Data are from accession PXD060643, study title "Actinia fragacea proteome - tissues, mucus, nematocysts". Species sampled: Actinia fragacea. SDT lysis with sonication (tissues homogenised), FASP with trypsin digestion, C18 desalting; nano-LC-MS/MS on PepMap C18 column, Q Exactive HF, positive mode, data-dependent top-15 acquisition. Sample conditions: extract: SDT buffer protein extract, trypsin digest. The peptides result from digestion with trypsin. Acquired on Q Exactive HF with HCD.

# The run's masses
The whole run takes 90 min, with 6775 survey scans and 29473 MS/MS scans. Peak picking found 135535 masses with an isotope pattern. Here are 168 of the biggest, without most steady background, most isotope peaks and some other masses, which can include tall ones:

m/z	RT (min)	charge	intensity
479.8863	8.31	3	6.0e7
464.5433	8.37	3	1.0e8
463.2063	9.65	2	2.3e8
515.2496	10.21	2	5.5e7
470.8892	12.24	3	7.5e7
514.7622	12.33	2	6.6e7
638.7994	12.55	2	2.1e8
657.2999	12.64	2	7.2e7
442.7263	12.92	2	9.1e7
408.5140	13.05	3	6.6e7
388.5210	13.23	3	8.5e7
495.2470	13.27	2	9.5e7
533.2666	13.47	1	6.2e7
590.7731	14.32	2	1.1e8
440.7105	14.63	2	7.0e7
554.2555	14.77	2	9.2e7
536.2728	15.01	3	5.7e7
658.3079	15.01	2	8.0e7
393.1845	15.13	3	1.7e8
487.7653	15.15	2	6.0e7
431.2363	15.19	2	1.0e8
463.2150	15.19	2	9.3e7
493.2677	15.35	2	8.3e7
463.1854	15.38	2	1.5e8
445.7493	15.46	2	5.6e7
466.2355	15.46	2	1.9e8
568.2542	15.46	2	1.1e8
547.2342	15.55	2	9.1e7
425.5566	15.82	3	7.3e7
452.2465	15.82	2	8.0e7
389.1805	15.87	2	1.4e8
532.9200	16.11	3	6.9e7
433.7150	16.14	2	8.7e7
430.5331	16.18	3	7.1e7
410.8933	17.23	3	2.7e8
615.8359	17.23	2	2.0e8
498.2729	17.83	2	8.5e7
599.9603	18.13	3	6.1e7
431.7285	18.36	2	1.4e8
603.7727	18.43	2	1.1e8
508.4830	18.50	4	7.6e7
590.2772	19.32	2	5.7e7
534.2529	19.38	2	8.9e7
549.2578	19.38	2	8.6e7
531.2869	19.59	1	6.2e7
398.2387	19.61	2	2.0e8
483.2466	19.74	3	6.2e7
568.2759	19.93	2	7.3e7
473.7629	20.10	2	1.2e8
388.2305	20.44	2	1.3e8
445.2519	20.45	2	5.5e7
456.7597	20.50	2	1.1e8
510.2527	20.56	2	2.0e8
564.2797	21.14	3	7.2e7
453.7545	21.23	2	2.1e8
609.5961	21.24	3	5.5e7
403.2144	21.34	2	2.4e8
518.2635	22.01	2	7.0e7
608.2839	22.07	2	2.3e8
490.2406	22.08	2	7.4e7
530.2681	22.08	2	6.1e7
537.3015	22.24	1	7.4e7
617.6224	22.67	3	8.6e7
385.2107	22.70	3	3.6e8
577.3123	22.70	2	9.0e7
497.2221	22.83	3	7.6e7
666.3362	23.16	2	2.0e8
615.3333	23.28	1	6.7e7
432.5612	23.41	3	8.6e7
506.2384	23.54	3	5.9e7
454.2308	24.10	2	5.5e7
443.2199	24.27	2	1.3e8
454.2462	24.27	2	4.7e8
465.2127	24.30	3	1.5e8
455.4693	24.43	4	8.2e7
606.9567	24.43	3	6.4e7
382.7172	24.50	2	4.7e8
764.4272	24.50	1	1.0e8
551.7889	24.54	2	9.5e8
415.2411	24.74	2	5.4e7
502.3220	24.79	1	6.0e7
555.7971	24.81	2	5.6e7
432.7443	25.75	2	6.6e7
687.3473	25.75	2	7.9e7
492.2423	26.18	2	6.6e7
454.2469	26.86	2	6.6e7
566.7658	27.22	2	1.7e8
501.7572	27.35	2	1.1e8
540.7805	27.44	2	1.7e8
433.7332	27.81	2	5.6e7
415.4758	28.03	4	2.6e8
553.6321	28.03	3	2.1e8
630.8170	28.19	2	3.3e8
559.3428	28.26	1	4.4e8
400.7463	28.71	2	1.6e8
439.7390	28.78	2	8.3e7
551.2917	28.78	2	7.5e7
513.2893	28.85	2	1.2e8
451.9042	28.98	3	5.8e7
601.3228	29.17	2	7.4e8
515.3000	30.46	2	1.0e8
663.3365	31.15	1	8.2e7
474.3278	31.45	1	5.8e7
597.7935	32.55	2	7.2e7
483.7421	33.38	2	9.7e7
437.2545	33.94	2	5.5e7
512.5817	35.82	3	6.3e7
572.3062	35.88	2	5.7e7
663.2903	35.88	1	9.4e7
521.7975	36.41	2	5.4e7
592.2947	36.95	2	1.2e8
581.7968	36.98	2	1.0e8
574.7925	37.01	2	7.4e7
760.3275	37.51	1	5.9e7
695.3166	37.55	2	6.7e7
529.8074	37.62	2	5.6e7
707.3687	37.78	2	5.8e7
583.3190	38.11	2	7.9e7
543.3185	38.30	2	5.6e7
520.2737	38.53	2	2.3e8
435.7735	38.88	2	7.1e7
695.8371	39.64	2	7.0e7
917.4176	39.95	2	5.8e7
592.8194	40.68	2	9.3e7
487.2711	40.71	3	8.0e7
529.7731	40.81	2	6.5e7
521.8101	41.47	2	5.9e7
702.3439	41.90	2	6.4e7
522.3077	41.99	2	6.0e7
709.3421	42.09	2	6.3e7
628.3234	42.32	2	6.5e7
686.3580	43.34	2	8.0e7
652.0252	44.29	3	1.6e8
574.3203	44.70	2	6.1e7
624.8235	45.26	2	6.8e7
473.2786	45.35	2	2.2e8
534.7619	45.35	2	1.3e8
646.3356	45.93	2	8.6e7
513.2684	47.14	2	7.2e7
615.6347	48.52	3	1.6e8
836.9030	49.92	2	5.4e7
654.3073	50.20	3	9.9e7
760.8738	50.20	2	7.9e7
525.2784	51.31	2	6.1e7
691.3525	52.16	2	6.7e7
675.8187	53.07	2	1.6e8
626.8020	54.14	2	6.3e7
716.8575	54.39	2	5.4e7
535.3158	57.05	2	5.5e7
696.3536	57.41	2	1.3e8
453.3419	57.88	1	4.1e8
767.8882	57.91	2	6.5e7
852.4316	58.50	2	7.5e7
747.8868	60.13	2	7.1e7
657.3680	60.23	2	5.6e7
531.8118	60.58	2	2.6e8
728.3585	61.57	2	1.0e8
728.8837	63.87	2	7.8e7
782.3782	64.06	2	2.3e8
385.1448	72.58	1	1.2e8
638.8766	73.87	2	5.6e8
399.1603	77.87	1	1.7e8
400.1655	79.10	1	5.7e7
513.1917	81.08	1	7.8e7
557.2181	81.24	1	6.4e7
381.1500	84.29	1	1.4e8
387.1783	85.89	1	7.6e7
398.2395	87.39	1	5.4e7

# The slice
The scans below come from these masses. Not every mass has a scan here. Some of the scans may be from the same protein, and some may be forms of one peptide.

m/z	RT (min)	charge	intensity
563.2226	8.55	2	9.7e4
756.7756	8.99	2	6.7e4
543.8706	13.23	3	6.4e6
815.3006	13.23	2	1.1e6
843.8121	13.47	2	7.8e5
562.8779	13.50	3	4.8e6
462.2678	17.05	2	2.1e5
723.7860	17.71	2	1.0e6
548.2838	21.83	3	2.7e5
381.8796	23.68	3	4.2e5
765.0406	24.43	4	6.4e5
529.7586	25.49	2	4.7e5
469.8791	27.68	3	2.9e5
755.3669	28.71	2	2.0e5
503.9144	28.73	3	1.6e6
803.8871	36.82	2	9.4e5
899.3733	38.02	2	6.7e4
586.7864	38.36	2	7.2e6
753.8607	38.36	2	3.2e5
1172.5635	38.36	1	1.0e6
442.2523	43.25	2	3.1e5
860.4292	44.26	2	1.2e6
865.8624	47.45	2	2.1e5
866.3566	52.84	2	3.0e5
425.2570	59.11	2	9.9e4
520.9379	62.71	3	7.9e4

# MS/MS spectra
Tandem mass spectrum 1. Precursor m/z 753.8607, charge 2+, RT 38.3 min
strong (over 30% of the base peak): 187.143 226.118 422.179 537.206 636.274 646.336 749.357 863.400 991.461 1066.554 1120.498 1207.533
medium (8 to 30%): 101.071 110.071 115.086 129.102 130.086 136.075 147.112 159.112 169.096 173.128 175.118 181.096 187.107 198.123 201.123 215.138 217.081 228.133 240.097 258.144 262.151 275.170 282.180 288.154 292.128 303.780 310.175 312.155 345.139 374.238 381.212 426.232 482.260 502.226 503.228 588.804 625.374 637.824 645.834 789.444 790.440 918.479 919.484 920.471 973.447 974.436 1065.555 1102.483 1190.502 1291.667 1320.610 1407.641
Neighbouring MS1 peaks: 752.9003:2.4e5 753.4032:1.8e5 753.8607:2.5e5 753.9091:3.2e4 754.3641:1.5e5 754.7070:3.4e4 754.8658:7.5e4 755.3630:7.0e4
Leading candidate: VSLSEQNLVDC[+57.0215]SR (prob. 99%)
Source protein: a variant or close relative of Cathepsin L1-like (LOC116305713, A0A6P8J027, Actinia tenebrosa)
Explained peaks: [(101.071, "imm Q"), (159.112, "a2"), (169.096, "b2-H2O"), (173.128, "int SL-CO"), (175.118, "y1"), (187.107, "b2"), (201.123, "int SL"), (217.081, "int SE"), (228.133, "int NL"), (262.151, "y2"), (282.180, "b3-H2O"), (288.154, "int SLS"), (345.139, "int SEQ"), (422.179, "y3"), (537.206, "y4"), (636.274, "y5"), (749.357, "y6"), (863.400, "y7"), (973.447, "y8-H2O"), (974.436, "y8-NH3"), (991.461, "y8"), (1102.483, "y9-H2O"), (1120.498, "y9"), (1190.502, "y10-NH3"), (1207.533, "y10"), (1320.610, "y11"), (1407.641, "y12")]

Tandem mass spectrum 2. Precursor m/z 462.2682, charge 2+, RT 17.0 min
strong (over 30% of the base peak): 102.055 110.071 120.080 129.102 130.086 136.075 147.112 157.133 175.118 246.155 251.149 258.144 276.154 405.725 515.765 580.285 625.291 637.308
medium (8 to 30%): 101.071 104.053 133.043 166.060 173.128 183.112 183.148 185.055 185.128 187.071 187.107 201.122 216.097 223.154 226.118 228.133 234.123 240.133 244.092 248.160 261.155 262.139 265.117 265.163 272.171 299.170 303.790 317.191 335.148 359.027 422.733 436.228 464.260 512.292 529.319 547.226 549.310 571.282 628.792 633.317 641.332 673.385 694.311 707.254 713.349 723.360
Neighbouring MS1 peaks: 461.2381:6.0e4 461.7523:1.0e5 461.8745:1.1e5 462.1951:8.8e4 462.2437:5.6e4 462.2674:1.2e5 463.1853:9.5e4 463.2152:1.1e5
Leading candidate: LHNALLDK (prob. 99%)
Source protein: Calbindin-32-like (LOC116306419, A0A6P8J2N5, Actinia tenebrosa)
Explained peaks: [(110.071, "imm H"), (129.102, "y1-H2O"), (130.086, "y1-NH3"), (147.112, "y1"), (223.154, "a2"), (251.149, "b2"), (262.139, "y2"), (405.725, "y7 2+"), (436.228, "b4"), (549.310, "b5"), (673.385, "y6")]

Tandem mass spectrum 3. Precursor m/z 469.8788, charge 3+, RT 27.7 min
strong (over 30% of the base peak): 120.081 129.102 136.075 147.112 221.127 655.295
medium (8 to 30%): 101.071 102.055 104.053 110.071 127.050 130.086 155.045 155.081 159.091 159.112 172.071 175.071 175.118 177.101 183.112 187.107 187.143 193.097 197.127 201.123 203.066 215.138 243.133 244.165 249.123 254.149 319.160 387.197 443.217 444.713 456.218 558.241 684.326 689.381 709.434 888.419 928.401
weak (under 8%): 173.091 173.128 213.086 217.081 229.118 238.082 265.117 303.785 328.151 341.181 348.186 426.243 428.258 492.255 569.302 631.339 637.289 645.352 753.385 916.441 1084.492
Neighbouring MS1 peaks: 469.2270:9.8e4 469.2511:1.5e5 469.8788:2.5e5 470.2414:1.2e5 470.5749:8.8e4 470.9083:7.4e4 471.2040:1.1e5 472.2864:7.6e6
Leading candidate: GNQGYGFN[+0.9840]LHGDK (prob. 99%)
Source protein: Na(+)/H(+) exchange regulatory cofactor NHE-RF1-like (LOC116300885, A0A6P8IG82, Actinia tenebrosa)
Explained peaks: [(101.071, "imm Q"), (110.071, "imm H"), (120.081, "imm F"), (129.102, "y1-H2O"), (130.086, "y1-NH3"), (136.075, "imm Y"), (147.112, "y1"), (155.045, "b2-NH3"), (172.071, "b2"), (319.160, "y3"), (444.713, "y8 2+"), (456.218, "y4"), (569.302, "y5"), (684.326, "y6"), (888.419, "y8")]

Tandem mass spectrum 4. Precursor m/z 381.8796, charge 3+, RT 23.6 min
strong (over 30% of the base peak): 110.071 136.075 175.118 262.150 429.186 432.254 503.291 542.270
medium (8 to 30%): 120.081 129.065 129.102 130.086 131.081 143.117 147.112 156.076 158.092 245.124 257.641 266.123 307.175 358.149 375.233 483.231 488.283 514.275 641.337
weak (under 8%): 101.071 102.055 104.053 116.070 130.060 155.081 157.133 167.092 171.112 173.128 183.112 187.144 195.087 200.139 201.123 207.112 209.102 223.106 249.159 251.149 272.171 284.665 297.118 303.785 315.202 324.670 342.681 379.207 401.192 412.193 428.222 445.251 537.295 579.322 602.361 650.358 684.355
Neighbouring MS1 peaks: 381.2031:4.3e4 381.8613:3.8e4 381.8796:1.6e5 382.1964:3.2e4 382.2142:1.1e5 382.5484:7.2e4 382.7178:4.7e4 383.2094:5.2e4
Leading candidate: YGHALVAGISR (prob. 99%)
Source protein: 60S ribosomal protein L27 (LOC116301138, A0A6P8IGQ3, Actinia tenebrosa)
Explained peaks: [(101.071, "int AG-CO"), (110.071, "imm H"), (129.065, "int AG"), (136.075, "imm Y"), (143.117, "int VA-CO"), (158.092, "y1-NH3"), (167.092, "int GH-CO"), (171.112, "int VA"), (173.128, "int IS-CO"), (175.118, "y1"), (183.112, "int IS-H2O"), (195.087, "int GH"), (201.123, "int IS"), (209.102, "int HA"), (245.124, "y2-NH3"), (262.150, "y2"), (266.123, "int GHA"), (358.149, "b3"), (375.233, "y3"), (379.207, "int GHAL"), (401.192, "a4"), (429.186, "b4"), (432.254, "y4"), (503.291, "y5"), (514.275, "a5"), (542.270, "b5"), (602.361, "y6"), (641.337, "b6")]

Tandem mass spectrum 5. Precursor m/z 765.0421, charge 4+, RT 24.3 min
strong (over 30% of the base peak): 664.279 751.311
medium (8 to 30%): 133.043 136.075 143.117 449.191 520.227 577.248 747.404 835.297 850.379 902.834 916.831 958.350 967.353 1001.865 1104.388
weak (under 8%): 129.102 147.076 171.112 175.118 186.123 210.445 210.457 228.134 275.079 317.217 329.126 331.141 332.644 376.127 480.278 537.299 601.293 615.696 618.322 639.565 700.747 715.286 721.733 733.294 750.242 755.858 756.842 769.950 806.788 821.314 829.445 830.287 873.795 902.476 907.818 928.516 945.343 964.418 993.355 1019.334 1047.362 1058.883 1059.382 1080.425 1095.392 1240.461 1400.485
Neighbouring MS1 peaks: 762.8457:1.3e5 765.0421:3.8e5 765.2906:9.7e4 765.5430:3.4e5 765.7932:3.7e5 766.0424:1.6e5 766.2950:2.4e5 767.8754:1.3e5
Leading candidate: AVC[+57.0215]C[+57.0215]SDHIHC[+57.0215]C[+57.0215]PNGYTC[+57.0215]DVSSGAC[+57.0215]NR (prob. 99%)
Source protein: Progranulin-like (LOC116298313, A0A6P8IC93, Actinia tenebrosa)
Explained peaks: [(133.043, "imm C(cam)"), (136.075, "imm Y"), (143.117, "a2"), (171.112, "b2"), (175.118, "y1"), (275.079, "int C[+57.0215]N"), (331.141, "b3"), (332.644, "y6 2+"), (376.127, "int SGAC[+57.0215]"), (449.191, "y3"), (520.227, "y4"), (577.248, "y5"), (664.279, "y6"), (700.747, "b11 2+"), (733.294, "y7-H2O"), (751.311, "y7"), (830.287, "b7"), (850.379, "y8"), (907.818, "b15-NH3 2+"), (958.350, "b16-NH3 2+"), (1080.425, "b9"), (1095.392, "b18-H2O 2+"), (1104.388, "b18 2+"), (1240.461, "b10"), (1400.485, "b11")]

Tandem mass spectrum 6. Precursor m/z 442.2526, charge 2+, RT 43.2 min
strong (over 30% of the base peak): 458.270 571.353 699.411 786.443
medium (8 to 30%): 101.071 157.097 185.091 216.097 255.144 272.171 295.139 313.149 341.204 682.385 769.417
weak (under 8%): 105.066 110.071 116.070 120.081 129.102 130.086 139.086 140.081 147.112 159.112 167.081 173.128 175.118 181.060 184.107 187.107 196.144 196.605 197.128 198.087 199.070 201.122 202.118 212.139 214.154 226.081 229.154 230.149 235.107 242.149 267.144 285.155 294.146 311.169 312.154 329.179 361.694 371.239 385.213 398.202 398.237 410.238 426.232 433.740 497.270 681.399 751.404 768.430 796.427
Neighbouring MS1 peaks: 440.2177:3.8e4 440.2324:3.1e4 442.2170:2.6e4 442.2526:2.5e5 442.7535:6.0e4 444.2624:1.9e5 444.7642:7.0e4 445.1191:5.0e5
Leading candidate: PSQISVPR (prob. 99%)
Source protein: Na(+)/H(+) exchange regulatory cofactor NHE-RF1-like (LOC116300885, A0A6P8IG82, Actinia tenebrosa)
Explained peaks: [(101.071, "imm Q"), (157.097, "a2"), (159.112, "int SV-CO"), (167.081, "b2-H2O"), (173.128, "int IS-CO"), (175.118, "y1"), (185.091, "b2"), (187.107, "int SV"), (197.128, "int VP"), (198.087, "int SQ-H2O"), (201.122, "int IS"), (214.154, "int QI-CO"), (216.097, "int SQ"), (242.149, "int QI"), (255.144, "y2-NH3"), (272.171, "y2"), (285.155, "a3"), (295.139, "b3-H2O"), (311.169, "int SQI-H2O"), (313.149, "b3"), (329.179, "int SQI"), (341.204, "y6-H2O 2+"), (371.239, "y3"), (385.213, "y7-NH3 2+"), (398.237, "a4"), (426.232, "b4"), (433.740, "prec-NH3 2+"), (458.270, "y4"), (571.353, "y5"), (681.399, "y6-H2O"), (682.385, "y6-NH3"), (699.411, "y6"), (768.430, "y7-H2O"), (769.417, "y7-NH3"), (786.443, "y7")]

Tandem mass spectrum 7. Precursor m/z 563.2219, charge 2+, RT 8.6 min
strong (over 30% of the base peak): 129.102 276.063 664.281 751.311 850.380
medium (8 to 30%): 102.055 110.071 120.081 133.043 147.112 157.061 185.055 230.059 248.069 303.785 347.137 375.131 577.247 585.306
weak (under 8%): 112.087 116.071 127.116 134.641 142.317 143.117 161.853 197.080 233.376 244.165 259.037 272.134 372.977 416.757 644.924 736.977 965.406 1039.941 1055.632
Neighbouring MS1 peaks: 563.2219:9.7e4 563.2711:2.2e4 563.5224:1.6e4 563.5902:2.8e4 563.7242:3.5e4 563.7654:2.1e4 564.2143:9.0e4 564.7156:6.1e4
Against scan 5, the neutral mass is about 1931.71 Da lighter. The peaks in common include that scan's y5, y6, y7 and y8.
Leading candidate: C[+57.0215]DVSSGAC[+57.0215]NR (prob. 99%)
Source protein: Progranulin-like (LOC116298313, A0A6P8IC93, Actinia tenebrosa)
Explained peaks: [(112.087, "imm R-NH3"), (133.043, "a1"), (248.069, "a2"), (272.134, "y2-NH3"), (276.063, "b2"), (347.137, "a3"), (375.131, "b3"), (577.247, "y5"), (664.281, "y6"), (751.311, "y7"), (850.380, "y8"), (965.406, "y9")]

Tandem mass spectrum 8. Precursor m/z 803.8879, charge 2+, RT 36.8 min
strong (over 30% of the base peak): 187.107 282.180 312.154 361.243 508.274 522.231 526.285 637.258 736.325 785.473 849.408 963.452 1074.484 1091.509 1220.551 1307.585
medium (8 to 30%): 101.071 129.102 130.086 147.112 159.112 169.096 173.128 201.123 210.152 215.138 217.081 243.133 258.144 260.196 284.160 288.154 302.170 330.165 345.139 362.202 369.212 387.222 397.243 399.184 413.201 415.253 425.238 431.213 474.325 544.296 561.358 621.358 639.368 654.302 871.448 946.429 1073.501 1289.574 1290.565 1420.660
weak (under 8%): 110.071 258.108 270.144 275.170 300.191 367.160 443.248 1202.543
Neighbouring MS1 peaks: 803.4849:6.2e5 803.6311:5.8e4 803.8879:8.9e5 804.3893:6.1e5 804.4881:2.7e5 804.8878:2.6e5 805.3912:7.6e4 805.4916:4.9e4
Leading candidate: VSLSEQNLVDC[+57.0215]SQK (prob. 99%)
Source protein: Cathepsin L1-like (LOC116305713, A0A6P8J027, Actinia tenebrosa)
Explained peaks: [(101.071, "imm Q"), (129.102, "y1-H2O"), (130.086, "y1-NH3"), (147.112, "y1"), (159.112, "a2"), (169.096, "b2-H2O"), (173.128, "int SL-CO"), (187.107, "b2"), (201.123, "int SL"), (217.081, "int SE"), (258.108, "int EQ"), (258.144, "y2-NH3"), (270.144, "int SLS-H2O"), (275.170, "y2"), (282.180, "b3-H2O"), (288.154, "int SLS"), (300.191, "b3"), (312.154, "int LSE-H2O"), (330.165, "int LSE"), (345.139, "int SEQ"), (362.202, "y3"), (369.212, "b4-H2O"), (387.222, "b4"), (522.231, "y4"), (637.258, "y5"), (654.302, "y11 2+"), (736.325, "y6"), (849.408, "y7"), (871.448, "b8"), (946.429, "y8-NH3"), (963.452, "y8"), (1073.501, "y9-H2O"), (1074.484, "y9-NH3"), (1091.509, "y9"), (1202.543, "y10-H2O"), (1220.551, "y10"), (1289.574, "y11-H2O"), (1290.565, "y11-NH3"), (1307.585, "y11"), (1420.660, "y12")]

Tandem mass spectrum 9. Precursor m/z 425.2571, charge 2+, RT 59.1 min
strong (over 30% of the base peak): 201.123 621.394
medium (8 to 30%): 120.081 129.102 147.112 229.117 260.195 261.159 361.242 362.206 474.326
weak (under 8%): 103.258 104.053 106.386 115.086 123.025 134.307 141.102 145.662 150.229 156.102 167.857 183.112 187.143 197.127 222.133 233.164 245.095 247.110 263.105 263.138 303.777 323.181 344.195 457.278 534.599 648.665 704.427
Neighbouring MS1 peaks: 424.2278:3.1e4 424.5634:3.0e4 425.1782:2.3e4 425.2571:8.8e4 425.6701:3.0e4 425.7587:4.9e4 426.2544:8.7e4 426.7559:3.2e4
Leading candidate: DLFLTLK (prob. 98%)
Source protein: Nudix hydrolase 20, chloroplastic-like (LOC116304990, A0A6P8IXL4, Actinia tenebrosa)
Explained peaks: [(120.081, "imm F"), (129.102, "y1-H2O"), (147.112, "y1"), (201.123, "a2"), (229.117, "b2"), (233.164, "int LF-CO"), (260.195, "y2"), (261.159, "int LF"), (344.195, "int FLT-H2O"), (361.242, "y3"), (362.206, "int FLT"), (474.326, "y4"), (621.394, "y5")]

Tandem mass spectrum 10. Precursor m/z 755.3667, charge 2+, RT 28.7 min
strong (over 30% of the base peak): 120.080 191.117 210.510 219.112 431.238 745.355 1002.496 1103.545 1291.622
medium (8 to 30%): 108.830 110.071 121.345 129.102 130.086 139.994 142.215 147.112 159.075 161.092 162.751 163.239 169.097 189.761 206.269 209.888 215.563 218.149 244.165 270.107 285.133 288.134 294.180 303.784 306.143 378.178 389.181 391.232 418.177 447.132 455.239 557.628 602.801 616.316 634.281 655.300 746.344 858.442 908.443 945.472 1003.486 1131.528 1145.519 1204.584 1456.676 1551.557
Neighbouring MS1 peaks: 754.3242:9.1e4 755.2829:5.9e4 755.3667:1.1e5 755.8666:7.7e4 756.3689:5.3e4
Leading candidate: AFSTTGSLEGQHFK (prob. 99%)
Source protein: Cathepsin L1-like (LOC116305713, A0A6P8J027, Actinia tenebrosa)
Explained peaks: [(110.071, "imm H"), (120.080, "imm F"), (129.102, "y1-H2O"), (130.086, "y1-NH3"), (147.112, "y1"), (159.075, "int TG"), (191.117, "a2"), (219.112, "b2"), (285.133, "int HF"), (288.134, "b3-H2O"), (294.180, "y2"), (306.143, "b3"), (389.181, "b4-H2O"), (431.238, "y3"), (602.801, "y11 2+"), (616.316, "y5"), (634.281, "b7-H2O"), (745.355, "y6"), (858.442, "y7"), (945.472, "y8"), (1002.496, "y9"), (1103.545, "y10"), (1204.584, "y11"), (1291.622, "y12")]

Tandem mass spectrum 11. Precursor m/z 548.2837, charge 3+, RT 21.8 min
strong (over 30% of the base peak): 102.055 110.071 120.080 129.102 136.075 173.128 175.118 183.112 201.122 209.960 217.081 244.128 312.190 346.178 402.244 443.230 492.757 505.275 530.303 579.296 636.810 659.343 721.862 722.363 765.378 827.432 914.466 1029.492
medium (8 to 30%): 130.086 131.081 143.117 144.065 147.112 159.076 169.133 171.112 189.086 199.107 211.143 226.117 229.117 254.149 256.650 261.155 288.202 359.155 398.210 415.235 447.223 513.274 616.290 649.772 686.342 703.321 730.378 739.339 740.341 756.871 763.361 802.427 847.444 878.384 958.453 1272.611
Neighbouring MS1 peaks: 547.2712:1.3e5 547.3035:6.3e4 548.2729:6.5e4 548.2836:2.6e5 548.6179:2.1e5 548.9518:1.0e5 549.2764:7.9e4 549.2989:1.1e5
Leading candidate: ISAVDKDSPAEQGGLR (prob. 99%)
Source protein: Na(+)/H(+) exchange regulatory cofactor NHE-RF1-like (LOC116300885, A0A6P8IG82, Actinia tenebrosa)
Explained peaks: [(102.055, "imm E"), (131.081, "int SA-CO"), (143.117, "int AV-CO"), (159.076, "int SA"), (171.112, "int AV"), (173.128, "a2"), (175.118, "y1"), (183.112, "b2-H2O"), (201.122, "b2"), (244.128, "int DK"), (254.149, "b3-H2O"), (288.202, "y2"), (359.155, "int DKD"), (402.244, "y4"), (513.274, "y5-NH3"), (530.303, "y5"), (579.296, "y11 2+"), (636.810, "y12 2+"), (659.343, "y6"), (686.342, "y13 2+"), (721.862, "y14 2+"), (722.363, "y14 2+ isotope"), (730.378, "y7"), (756.871, "y15-NH3 2+"), (765.378, "y15 2+"), (827.432, "y8"), (914.466, "y9"), (1029.492, "y10"), (1272.611, "y12")]

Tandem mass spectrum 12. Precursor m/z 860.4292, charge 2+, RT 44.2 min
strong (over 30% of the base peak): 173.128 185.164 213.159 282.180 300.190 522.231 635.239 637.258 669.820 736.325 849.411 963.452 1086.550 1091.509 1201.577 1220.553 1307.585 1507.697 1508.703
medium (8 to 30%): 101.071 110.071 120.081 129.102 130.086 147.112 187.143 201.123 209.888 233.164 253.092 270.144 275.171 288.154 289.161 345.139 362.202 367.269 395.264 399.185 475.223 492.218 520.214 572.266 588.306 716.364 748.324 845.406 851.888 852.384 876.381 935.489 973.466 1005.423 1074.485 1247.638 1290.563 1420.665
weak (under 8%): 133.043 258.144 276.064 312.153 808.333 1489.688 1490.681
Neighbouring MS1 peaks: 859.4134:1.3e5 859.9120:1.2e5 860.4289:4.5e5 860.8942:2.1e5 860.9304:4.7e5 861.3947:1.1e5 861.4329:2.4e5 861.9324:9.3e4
Against scan 8, this peptide measures about 113.08 Da heavier. Recurring here: that scan's y5, y6, y7, y8, y9, y10, y11 and y12. Moved by the same mass: that scan's b2 to 300.190 (b3 here).
Leading candidate: LVSLSEQNLVDC[+57.0215]SQK (prob. 99%)
Source protein: Cathepsin L1-like (LOC116305713, A0A6P8J027, Actinia tenebrosa)
Explained peaks: [(101.071, "imm Q"), (129.102, "y1-H2O"), (130.086, "y1-NH3"), (133.043, "imm C(cam)"), (147.112, "y1"), (173.128, "int SL-CO"), (185.164, "a2"), (201.123, "int SL"), (213.159, "b2"), (258.144, "y2-NH3"), (270.144, "int SLS-H2O"), (275.171, "y2"), (276.064, "int DC[+57.0215]"), (282.180, "b3-H2O"), (288.154, "int SLS"), (300.190, "b3"), (345.139, "int SEQ"), (362.202, "y3"), (395.264, "b4-H2O"), (522.231, "y4"), (637.258, "y5"), (736.325, "y6"), (849.411, "y7"), (963.452, "y8"), (1074.485, "y9-NH3"), (1091.509, "y9"), (1220.553, "y10"), (1290.563, "y11-NH3"), (1307.585, "y11"), (1420.665, "y12"), (1489.688, "y13-H2O"), (1490.681, "y13-NH3"), (1507.697, "y13"), (1508.703, "y13 isotope")]

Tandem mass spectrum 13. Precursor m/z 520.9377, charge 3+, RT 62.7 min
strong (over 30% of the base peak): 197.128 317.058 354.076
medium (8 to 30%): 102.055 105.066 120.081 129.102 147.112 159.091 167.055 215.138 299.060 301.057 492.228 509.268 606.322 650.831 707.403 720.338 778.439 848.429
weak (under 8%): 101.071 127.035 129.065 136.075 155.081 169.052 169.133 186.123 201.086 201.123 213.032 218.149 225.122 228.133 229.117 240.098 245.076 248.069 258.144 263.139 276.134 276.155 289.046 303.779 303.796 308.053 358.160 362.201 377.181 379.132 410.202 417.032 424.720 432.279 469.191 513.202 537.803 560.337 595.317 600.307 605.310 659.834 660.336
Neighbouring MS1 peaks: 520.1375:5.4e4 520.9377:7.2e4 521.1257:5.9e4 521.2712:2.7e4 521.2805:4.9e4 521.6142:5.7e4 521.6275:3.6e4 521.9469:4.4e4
Leading candidate: ELEDLIKDISEEK (prob. 99%)
Source protein: Calbindin-32-like (LOC116306419, A0A6P8J2N5, Actinia tenebrosa)
Explained peaks: [(102.055, "a1"), (129.102, "y1-H2O"), (147.112, "y1"), (215.138, "a2"), (225.122, "b2-H2O"), (258.144, "y2-H2O"), (276.155, "y2"), (358.160, "int LED"), (424.720, "y7 2+"), (469.191, "b4-H2O"), (492.228, "y4"), (537.803, "y9 2+"), (595.317, "y10 2+"), (605.310, "y5"), (650.831, "y11-H2O 2+"), (659.834, "y11 2+"), (660.336, "y11 2+ isotope"), (720.338, "y6"), (848.429, "y7")]

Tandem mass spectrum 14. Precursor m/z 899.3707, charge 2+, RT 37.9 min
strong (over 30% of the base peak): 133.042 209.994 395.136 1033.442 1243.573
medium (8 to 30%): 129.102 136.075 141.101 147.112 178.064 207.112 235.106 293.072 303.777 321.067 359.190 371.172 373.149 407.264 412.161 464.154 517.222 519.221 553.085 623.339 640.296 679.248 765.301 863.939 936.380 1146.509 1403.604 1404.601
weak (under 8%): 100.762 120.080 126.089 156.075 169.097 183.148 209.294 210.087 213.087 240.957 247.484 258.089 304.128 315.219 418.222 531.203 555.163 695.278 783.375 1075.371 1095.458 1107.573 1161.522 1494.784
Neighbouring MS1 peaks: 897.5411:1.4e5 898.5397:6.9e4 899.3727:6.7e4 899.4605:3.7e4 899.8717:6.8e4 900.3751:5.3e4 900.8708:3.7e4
Leading candidate: YAC[+57.0215]C[+57.0215]PLPSAVC[+57.0215]C[+57.0215]PDK (prob. 99%)
Source protein: Progranulin-like (LOC116298313, A0A6P8IC93, Actinia tenebrosa)
Explained peaks: [(129.102, "y1-H2O"), (133.042, "imm C(cam)"), (136.075, "imm Y"), (147.112, "y1"), (207.112, "a2"), (213.087, "int PD"), (235.106, "b2"), (258.089, "int C[+57.0215]P"), (293.072, "int C[+57.0215]C[+57.0215]-CO"), (321.067, "int C[+57.0215]C[+57.0215]"), (359.190, "y3"), (371.172, "int C[+57.0215]PL"), (395.136, "b3"), (517.222, "y9 2+"), (519.221, "y4"), (531.203, "int C[+57.0215]C[+57.0215]PL"), (555.163, "b4"), (679.248, "y5"), (765.301, "b6"), (936.380, "y8"), (1033.442, "y9"), (1243.573, "y11"), (1403.604, "y12"), (1404.601, "y12 isotope")]

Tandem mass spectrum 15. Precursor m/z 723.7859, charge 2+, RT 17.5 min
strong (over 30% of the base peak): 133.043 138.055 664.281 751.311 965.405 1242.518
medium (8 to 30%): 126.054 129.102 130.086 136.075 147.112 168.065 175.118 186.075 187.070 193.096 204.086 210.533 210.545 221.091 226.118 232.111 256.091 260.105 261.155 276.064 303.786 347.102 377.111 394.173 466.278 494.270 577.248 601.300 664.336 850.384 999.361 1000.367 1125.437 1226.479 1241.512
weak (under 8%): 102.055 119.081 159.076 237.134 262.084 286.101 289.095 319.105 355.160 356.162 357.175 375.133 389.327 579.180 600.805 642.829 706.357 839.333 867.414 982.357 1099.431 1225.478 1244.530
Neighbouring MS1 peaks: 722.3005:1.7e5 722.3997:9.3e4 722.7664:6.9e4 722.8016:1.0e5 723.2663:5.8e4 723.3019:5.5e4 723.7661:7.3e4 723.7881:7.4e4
Relative to scan 7, this peptide measures about 321.13 Da heavier. Recurring here: that scan's y5, y6, y7, y8 and y9.
Leading candidate: GYTC[+57.0215]DVSSGAC[+57.0215]NR (prob. 99%)
Source protein: Progranulin-like (LOC116298313, A0A6P8IC93, Actinia tenebrosa)
Explained peaks: [(133.043, "imm C(cam)"), (136.075, "imm Y"), (175.118, "y1"), (193.096, "a2"), (221.091, "b2"), (289.095, "int GAC[+57.0215]"), (375.133, "int C[+57.0215]DV"), (377.111, "int TC[+57.0215]D"), (577.248, "y5"), (579.180, "b5-H2O"), (664.281, "y6"), (751.311, "y7"), (850.384, "y8"), (965.405, "y9"), (1125.437, "y10"), (1226.479, "y11")]

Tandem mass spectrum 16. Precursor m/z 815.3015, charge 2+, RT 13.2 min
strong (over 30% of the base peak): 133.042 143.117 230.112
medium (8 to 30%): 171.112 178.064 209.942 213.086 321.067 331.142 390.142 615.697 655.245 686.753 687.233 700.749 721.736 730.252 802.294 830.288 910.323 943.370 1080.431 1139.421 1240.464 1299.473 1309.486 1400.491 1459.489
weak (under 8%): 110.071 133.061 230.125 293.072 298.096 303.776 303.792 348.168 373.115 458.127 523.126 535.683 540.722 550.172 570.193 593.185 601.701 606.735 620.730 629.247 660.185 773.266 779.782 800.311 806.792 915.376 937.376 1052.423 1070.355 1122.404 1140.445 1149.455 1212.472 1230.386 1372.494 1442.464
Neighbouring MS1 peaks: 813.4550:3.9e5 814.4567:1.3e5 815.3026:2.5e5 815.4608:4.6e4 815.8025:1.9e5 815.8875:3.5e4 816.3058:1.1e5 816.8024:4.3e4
Relative to scan 5, this peptide measures about 1427.55 Da lighter. Shared peaks include scan 5's b2, b3, b7, b9, b10, b11 and b11 2+.
Leading candidate: AVC[+57.0215]C[+57.0215]SDHIHC[+57.0215]C[+57.0215]PN (prob. 99%)
Source protein: Progranulin-like (LOC116298313, A0A6P8IC93, Actinia tenebrosa)
Explained peaks: [(110.071, "imm H"), (133.042, "imm C(cam)"), (133.061, "y1"), (143.117, "a2"), (171.112, "b2"), (213.086, "y2-NH3"), (230.112, "y2"), (293.072, "int C[+57.0215]C[+57.0215]-CO"), (298.096, "int HC[+57.0215]"), (321.067, "int C[+57.0215]C[+57.0215]"), (331.142, "b3"), (373.115, "y3-NH3"), (390.142, "y3"), (458.127, "int HC[+57.0215]C[+57.0215]"), (523.126, "int C[+57.0215]C[+57.0215]SD"), (540.722, "b9 2+"), (550.172, "y4"), (620.730, "b10 2+"), (687.233, "y5"), (700.749, "b11 2+"), (721.736, "y11-NH3 2+"), (730.252, "y11 2+"), (779.782, "y12 2+"), (800.311, "y6"), (802.294, "a7"), (806.792, "prec-NH3 2+"), (830.288, "b7"), (915.376, "a8"), (937.376, "y7"), (943.370, "b8"), (1080.431, "b9"), (1122.404, "y9-NH3"), (1139.421, "y9"), (1212.472, "a10"), (1240.464, "b10"), (1299.473, "y10"), (1372.494, "a11"), (1400.491, "b11"), (1442.464, "y11-NH3"), (1459.489, "y11")]

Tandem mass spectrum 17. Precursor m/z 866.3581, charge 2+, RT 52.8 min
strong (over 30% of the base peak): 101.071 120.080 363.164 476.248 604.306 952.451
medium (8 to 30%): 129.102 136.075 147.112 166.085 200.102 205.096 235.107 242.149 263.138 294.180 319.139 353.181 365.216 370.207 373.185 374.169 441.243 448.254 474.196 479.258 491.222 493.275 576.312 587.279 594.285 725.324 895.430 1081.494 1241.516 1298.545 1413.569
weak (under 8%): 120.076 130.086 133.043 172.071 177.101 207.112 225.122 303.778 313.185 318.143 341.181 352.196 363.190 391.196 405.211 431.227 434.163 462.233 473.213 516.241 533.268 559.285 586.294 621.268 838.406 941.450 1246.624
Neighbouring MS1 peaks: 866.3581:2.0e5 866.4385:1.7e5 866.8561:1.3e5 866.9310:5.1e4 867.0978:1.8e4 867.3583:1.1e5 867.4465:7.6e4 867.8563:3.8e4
Leading candidate: FGNN[+0.9840]GC[+57.0215]EGGLMDNAFK (prob. 99%)
Source protein: Cathepsin L1-like (LOC116305713, A0A6P8J027, Actinia tenebrosa)
Explained peaks: [(120.080, "imm F"), (129.102, "y1-H2O"), (130.086, "y1-NH3"), (133.043, "imm C(cam)"), (147.112, "y1"), (177.101, "a2"), (205.096, "b2"), (294.180, "y2"), (319.139, "b3"), (365.216, "y3"), (434.163, "b4"), (462.233, "y4-NH3"), (474.196, "int LMDN"), (479.258, "y4"), (594.285, "y5"), (621.268, "y11 2+"), (725.324, "y6"), (838.406, "y7"), (895.430, "y8"), (952.451, "y9"), (1081.494, "y10"), (1241.516, "y11"), (1298.545, "y12"), (1413.569, "y13")]

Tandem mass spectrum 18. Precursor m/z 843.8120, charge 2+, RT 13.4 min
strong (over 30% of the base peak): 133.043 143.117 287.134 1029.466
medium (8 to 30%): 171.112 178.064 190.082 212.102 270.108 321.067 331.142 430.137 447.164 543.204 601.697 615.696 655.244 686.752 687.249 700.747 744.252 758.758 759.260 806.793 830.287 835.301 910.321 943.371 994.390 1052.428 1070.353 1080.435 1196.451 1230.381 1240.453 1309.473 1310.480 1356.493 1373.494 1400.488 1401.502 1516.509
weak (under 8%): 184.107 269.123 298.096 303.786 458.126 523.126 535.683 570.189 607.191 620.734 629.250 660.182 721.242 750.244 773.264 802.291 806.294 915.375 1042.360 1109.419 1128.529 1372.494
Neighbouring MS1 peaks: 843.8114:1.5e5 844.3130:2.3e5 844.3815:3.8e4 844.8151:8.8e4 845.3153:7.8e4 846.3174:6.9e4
Against scan 16, the neutral mass is about 57.02 Da heavier. Recurring here: scan 16's b3, b7, b8, b9, b10, b10 2+, b11 and b11 2+. Moved by the same mass: that scan's y1 to 190.082 (y2 here), y2 to 287.134 (y3 here), y3 to 447.164 (y4 here), y4 to 607.191 (y5 here), y5 to 744.252 (y6 here).
Leading candidate: AVC[+57.0215]C[+57.0215]SDHIHC[+57.0215]C[+57.0215]PNG (prob. 99%)
Source protein: Progranulin-like (LOC116298313, A0A6P8IC93, Actinia tenebrosa)
Explained peaks: [(133.043, "imm C(cam)"), (143.117, "a2"), (171.112, "b2"), (184.107, "int PN-CO"), (190.082, "y2"), (212.102, "int PN"), (269.123, "y3-H2O"), (270.108, "y3-NH3"), (287.134, "y3"), (298.096, "int HC[+57.0215]"), (321.067, "int C[+57.0215]C[+57.0215]"), (331.142, "b3"), (430.137, "y4-NH3"), (447.164, "y4"), (458.126, "int HC[+57.0215]C[+57.0215]"), (523.126, "int C[+57.0215]C[+57.0215]SD"), (607.191, "y5"), (620.734, "b10 2+"), (700.747, "b11 2+"), (744.252, "y6"), (750.244, "y12-NH3 2+"), (758.758, "y12 2+"), (759.260, "y12 2+ isotope"), (802.291, "a7"), (806.294, "b13 2+"), (806.793, "b13 2+ isotope"), (830.287, "b7"), (835.301, "prec-NH3 2+"), (915.375, "a8"), (943.371, "b8"), (994.390, "y8"), (1052.428, "a9"), (1080.435, "b9"), (1109.419, "y9"), (1196.451, "y10"), (1240.453, "b10"), (1356.493, "y11"), (1372.494, "a11"), (1373.494, "a11 isotope"), (1400.488, "b11"), (1401.502, "b11 isotope"), (1516.509, "y12")]

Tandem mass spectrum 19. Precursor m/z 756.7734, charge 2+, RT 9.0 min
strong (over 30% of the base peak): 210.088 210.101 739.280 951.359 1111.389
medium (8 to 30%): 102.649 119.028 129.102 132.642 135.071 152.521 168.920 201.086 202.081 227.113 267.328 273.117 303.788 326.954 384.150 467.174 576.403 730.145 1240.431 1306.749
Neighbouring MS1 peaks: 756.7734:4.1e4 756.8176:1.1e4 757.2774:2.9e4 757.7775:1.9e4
Leading candidate: GGSAEC[+57.0215]PDGNTC[+57.0215]C[+57.0215]K (prob. 90%)
Source protein: Progranulin-like (LOC116298313, A0A6P8IC93, Actinia tenebrosa)
Explained peaks: [(129.102, "y1-H2O"), (201.086, "int AE"), (202.081, "b3"), (273.117, "b4"), (384.150, "b5-H2O"), (467.174, "y3"), (739.280, "y6"), (951.359, "y8"), (1111.389, "y9"), (1240.431, "y10")]

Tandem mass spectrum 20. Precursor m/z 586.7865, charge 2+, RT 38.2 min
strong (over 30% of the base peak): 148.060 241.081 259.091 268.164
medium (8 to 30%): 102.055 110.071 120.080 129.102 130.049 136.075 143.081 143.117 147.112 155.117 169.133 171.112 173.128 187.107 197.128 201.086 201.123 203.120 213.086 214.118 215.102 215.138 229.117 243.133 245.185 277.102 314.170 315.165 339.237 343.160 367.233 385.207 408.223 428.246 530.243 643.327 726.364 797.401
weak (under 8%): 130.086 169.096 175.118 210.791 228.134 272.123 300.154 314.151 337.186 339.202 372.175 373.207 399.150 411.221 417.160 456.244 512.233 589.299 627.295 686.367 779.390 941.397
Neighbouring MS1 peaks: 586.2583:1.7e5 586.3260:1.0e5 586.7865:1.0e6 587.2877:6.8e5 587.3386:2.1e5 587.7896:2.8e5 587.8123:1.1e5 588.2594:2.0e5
Leading candidate: IEESAPVAVEE (prob. 99%)
Source protein: Na(+)/H(+) exchange regulatory cofactor NHE-RF1-like (LOC116300885, A0A6P8IG82, Actinia tenebrosa)
Explained peaks: [(102.055, "imm E"), (130.049, "y1-H2O"), (148.060, "y1"), (215.138, "a2"), (243.133, "b2"), (259.091, "y2-H2O"), (268.164, "int APV"), (277.102, "y2"), (300.154, "int AVE"), (339.202, "int APVA"), (367.233, "int PVAV"), (372.175, "b3"), (417.160, "int EESA"), (512.233, "b5-H2O"), (530.243, "b5"), (627.295, "b6"), (643.327, "y6"), (726.364, "b7"), (779.390, "b8-H2O"), (797.401, "b8")]

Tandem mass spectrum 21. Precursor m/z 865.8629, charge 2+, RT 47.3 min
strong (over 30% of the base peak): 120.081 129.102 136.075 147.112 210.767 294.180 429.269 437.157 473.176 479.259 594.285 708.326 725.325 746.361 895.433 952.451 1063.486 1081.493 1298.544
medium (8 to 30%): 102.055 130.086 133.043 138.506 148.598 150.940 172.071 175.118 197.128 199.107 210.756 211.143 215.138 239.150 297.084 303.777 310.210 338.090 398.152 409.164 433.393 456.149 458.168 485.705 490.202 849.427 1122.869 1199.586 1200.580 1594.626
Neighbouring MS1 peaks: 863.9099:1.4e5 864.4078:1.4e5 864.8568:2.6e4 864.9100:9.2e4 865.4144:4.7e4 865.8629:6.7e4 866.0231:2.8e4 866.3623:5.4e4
Relative to scan 17, this peptide measures about 0.99 Da lighter. The peaks in common include that scan's y2, y4, y5, y6, y8, y9, y10 and y12.
Leading candidate: FGNNGC[+57.0215]EGGLMDNAFK (prob. 99%)
Source protein: Cathepsin L1-like (LOC116305713, A0A6P8J027, Actinia tenebrosa)
Explained peaks: [(102.055, "imm E"), (120.081, "imm F"), (129.102, "y1-H2O"), (130.086, "y1-NH3"), (133.043, "imm C(cam)"), (147.112, "y1"), (294.180, "y2"), (473.176, "b5-NH3"), (479.259, "y4"), (490.202, "b5"), (594.285, "y5"), (725.325, "y6"), (895.433, "y8"), (952.451, "y9"), (1063.486, "y10-H2O"), (1081.493, "y10"), (1298.544, "y12")]

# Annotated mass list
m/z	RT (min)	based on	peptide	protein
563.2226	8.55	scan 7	C[+57.0215]DVSSGAC[+57.0215]NR	Progranulin-like (A0A6P8IC93)
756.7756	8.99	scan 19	GGSAEC[+57.0215]PDGNTC[+57.0215]C[+57.0215]K	Progranulin-like (A0A6P8IC93)
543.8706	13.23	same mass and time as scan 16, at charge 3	AVC[+57.0215]C[+57.0215]SDHIHC[+57.0215]C[+57.0215]PN	Progranulin-like (A0A6P8IC93)
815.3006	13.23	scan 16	AVC[+57.0215]C[+57.0215]SDHIHC[+57.0215]C[+57.0215]PN	Progranulin-like (A0A6P8IC93)
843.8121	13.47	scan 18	AVC[+57.0215]C[+57.0215]SDHIHC[+57.0215]C[+57.0215]PNG	Progranulin-like (A0A6P8IC93)
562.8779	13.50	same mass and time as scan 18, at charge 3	AVC[+57.0215]C[+57.0215]SDHIHC[+57.0215]C[+57.0215]PNG	Progranulin-like (A0A6P8IC93)
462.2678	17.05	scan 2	LHNALLDK	Calbindin-32-like (A0A6P8J2N5)
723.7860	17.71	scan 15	GYTC[+57.0215]DVSSGAC[+57.0215]NR	Progranulin-like (A0A6P8IC93)
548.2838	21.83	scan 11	ISAVDKDSPAEQGGLR	Na(+)/H(+) exchange regulatory cofactor NHE-RF1-like (A0A6P8IG82)
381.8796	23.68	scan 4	YGHALVAGISR	60S ribosomal protein L27 (A0A6P8IGQ3)
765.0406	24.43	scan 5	AVC[+57.0215]C[+57.0215]SDHIHC[+57.0215]C[+57.0215]PNGYTC[+57.0215]DVSSGAC[+57.0215]NR	Progranulin-like (A0A6P8IC93)
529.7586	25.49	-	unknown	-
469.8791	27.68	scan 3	GNQGYGFN[+0.9840]LHGDK	Na(+)/H(+) exchange regulatory cofactor NHE-RF1-like (A0A6P8IG82)
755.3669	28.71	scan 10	AFSTTGSLEGQHFK	Cathepsin L1-like (A0A6P8J027)
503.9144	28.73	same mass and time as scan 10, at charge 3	AFSTTGSLEGQHFK	Cathepsin L1-like (A0A6P8J027)
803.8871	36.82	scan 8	VSLSEQNLVDC[+57.0215]SQK	Cathepsin L1-like (A0A6P8J027)
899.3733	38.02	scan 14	YAC[+57.0215]C[+57.0215]PLPSAVC[+57.0215]C[+57.0215]PDK	Progranulin-like (A0A6P8IC93)
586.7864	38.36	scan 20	IEESAPVAVEE	Na(+)/H(+) exchange regulatory cofactor NHE-RF1-like (A0A6P8IG82)
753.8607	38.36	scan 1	VSLSEQNLVDC[+57.0215]SR	a variant or close relative of Cathepsin L1-like (A0A6P8J027)
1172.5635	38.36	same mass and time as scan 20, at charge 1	IEESAPVAVEE	Na(+)/H(+) exchange regulatory cofactor NHE-RF1-like (A0A6P8IG82)
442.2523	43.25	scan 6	PSQISVPR	Na(+)/H(+) exchange regulatory cofactor NHE-RF1-like (A0A6P8IG82)
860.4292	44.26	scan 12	LVSLSEQNLVDC[+57.0215]SQK	Cathepsin L1-like (A0A6P8J027)
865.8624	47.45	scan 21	FGNNGC[+57.0215]EGGLMDNAFK	Cathepsin L1-like (A0A6P8J027)
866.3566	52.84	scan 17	FGNN[+0.9840]GC[+57.0215]EGGLMDNAFK	Cathepsin L1-like (A0A6P8J027)
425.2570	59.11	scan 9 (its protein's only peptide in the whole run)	DLFLTLK	Nudix hydrolase 20, chloroplastic-like (A0A6P8IXL4) (rests on one peptide)
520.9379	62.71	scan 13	ELEDLIKDISEEK	Calbindin-32-like (A0A6P8J2N5)

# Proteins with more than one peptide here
- Scans 1, 8, 10, 12, 17 and 21: 5 peptides of Cathepsin L1-like (LOC116305713, A0A6P8J027, Actinia tenebrosa) or of its close relatives.
- Scans 2 and 13: 2 peptides of Calbindin-32-like (LOC116306419, A0A6P8J2N5, Actinia tenebrosa). These scans cover residues 43-55 and 162-169 of its 276 residues.
- Scans 3, 6, 11 and 20: 4 peptides of Na(+)/H(+) exchange regulatory cofactor NHE-RF1-like (LOC116300885, A0A6P8IG82, Actinia tenebrosa). These scans cover residues 4-11, 18-30, 37-52 and 140-150 of its 272 residues.
- Scans 5, 7, 14, 15, 16, 18 and 19: 7 peptides of Progranulin-like (LOC116298313, A0A6P8IC93, Actinia tenebrosa). These scans cover residues 127-140, 154-179 and 306-320 of its 437 residues.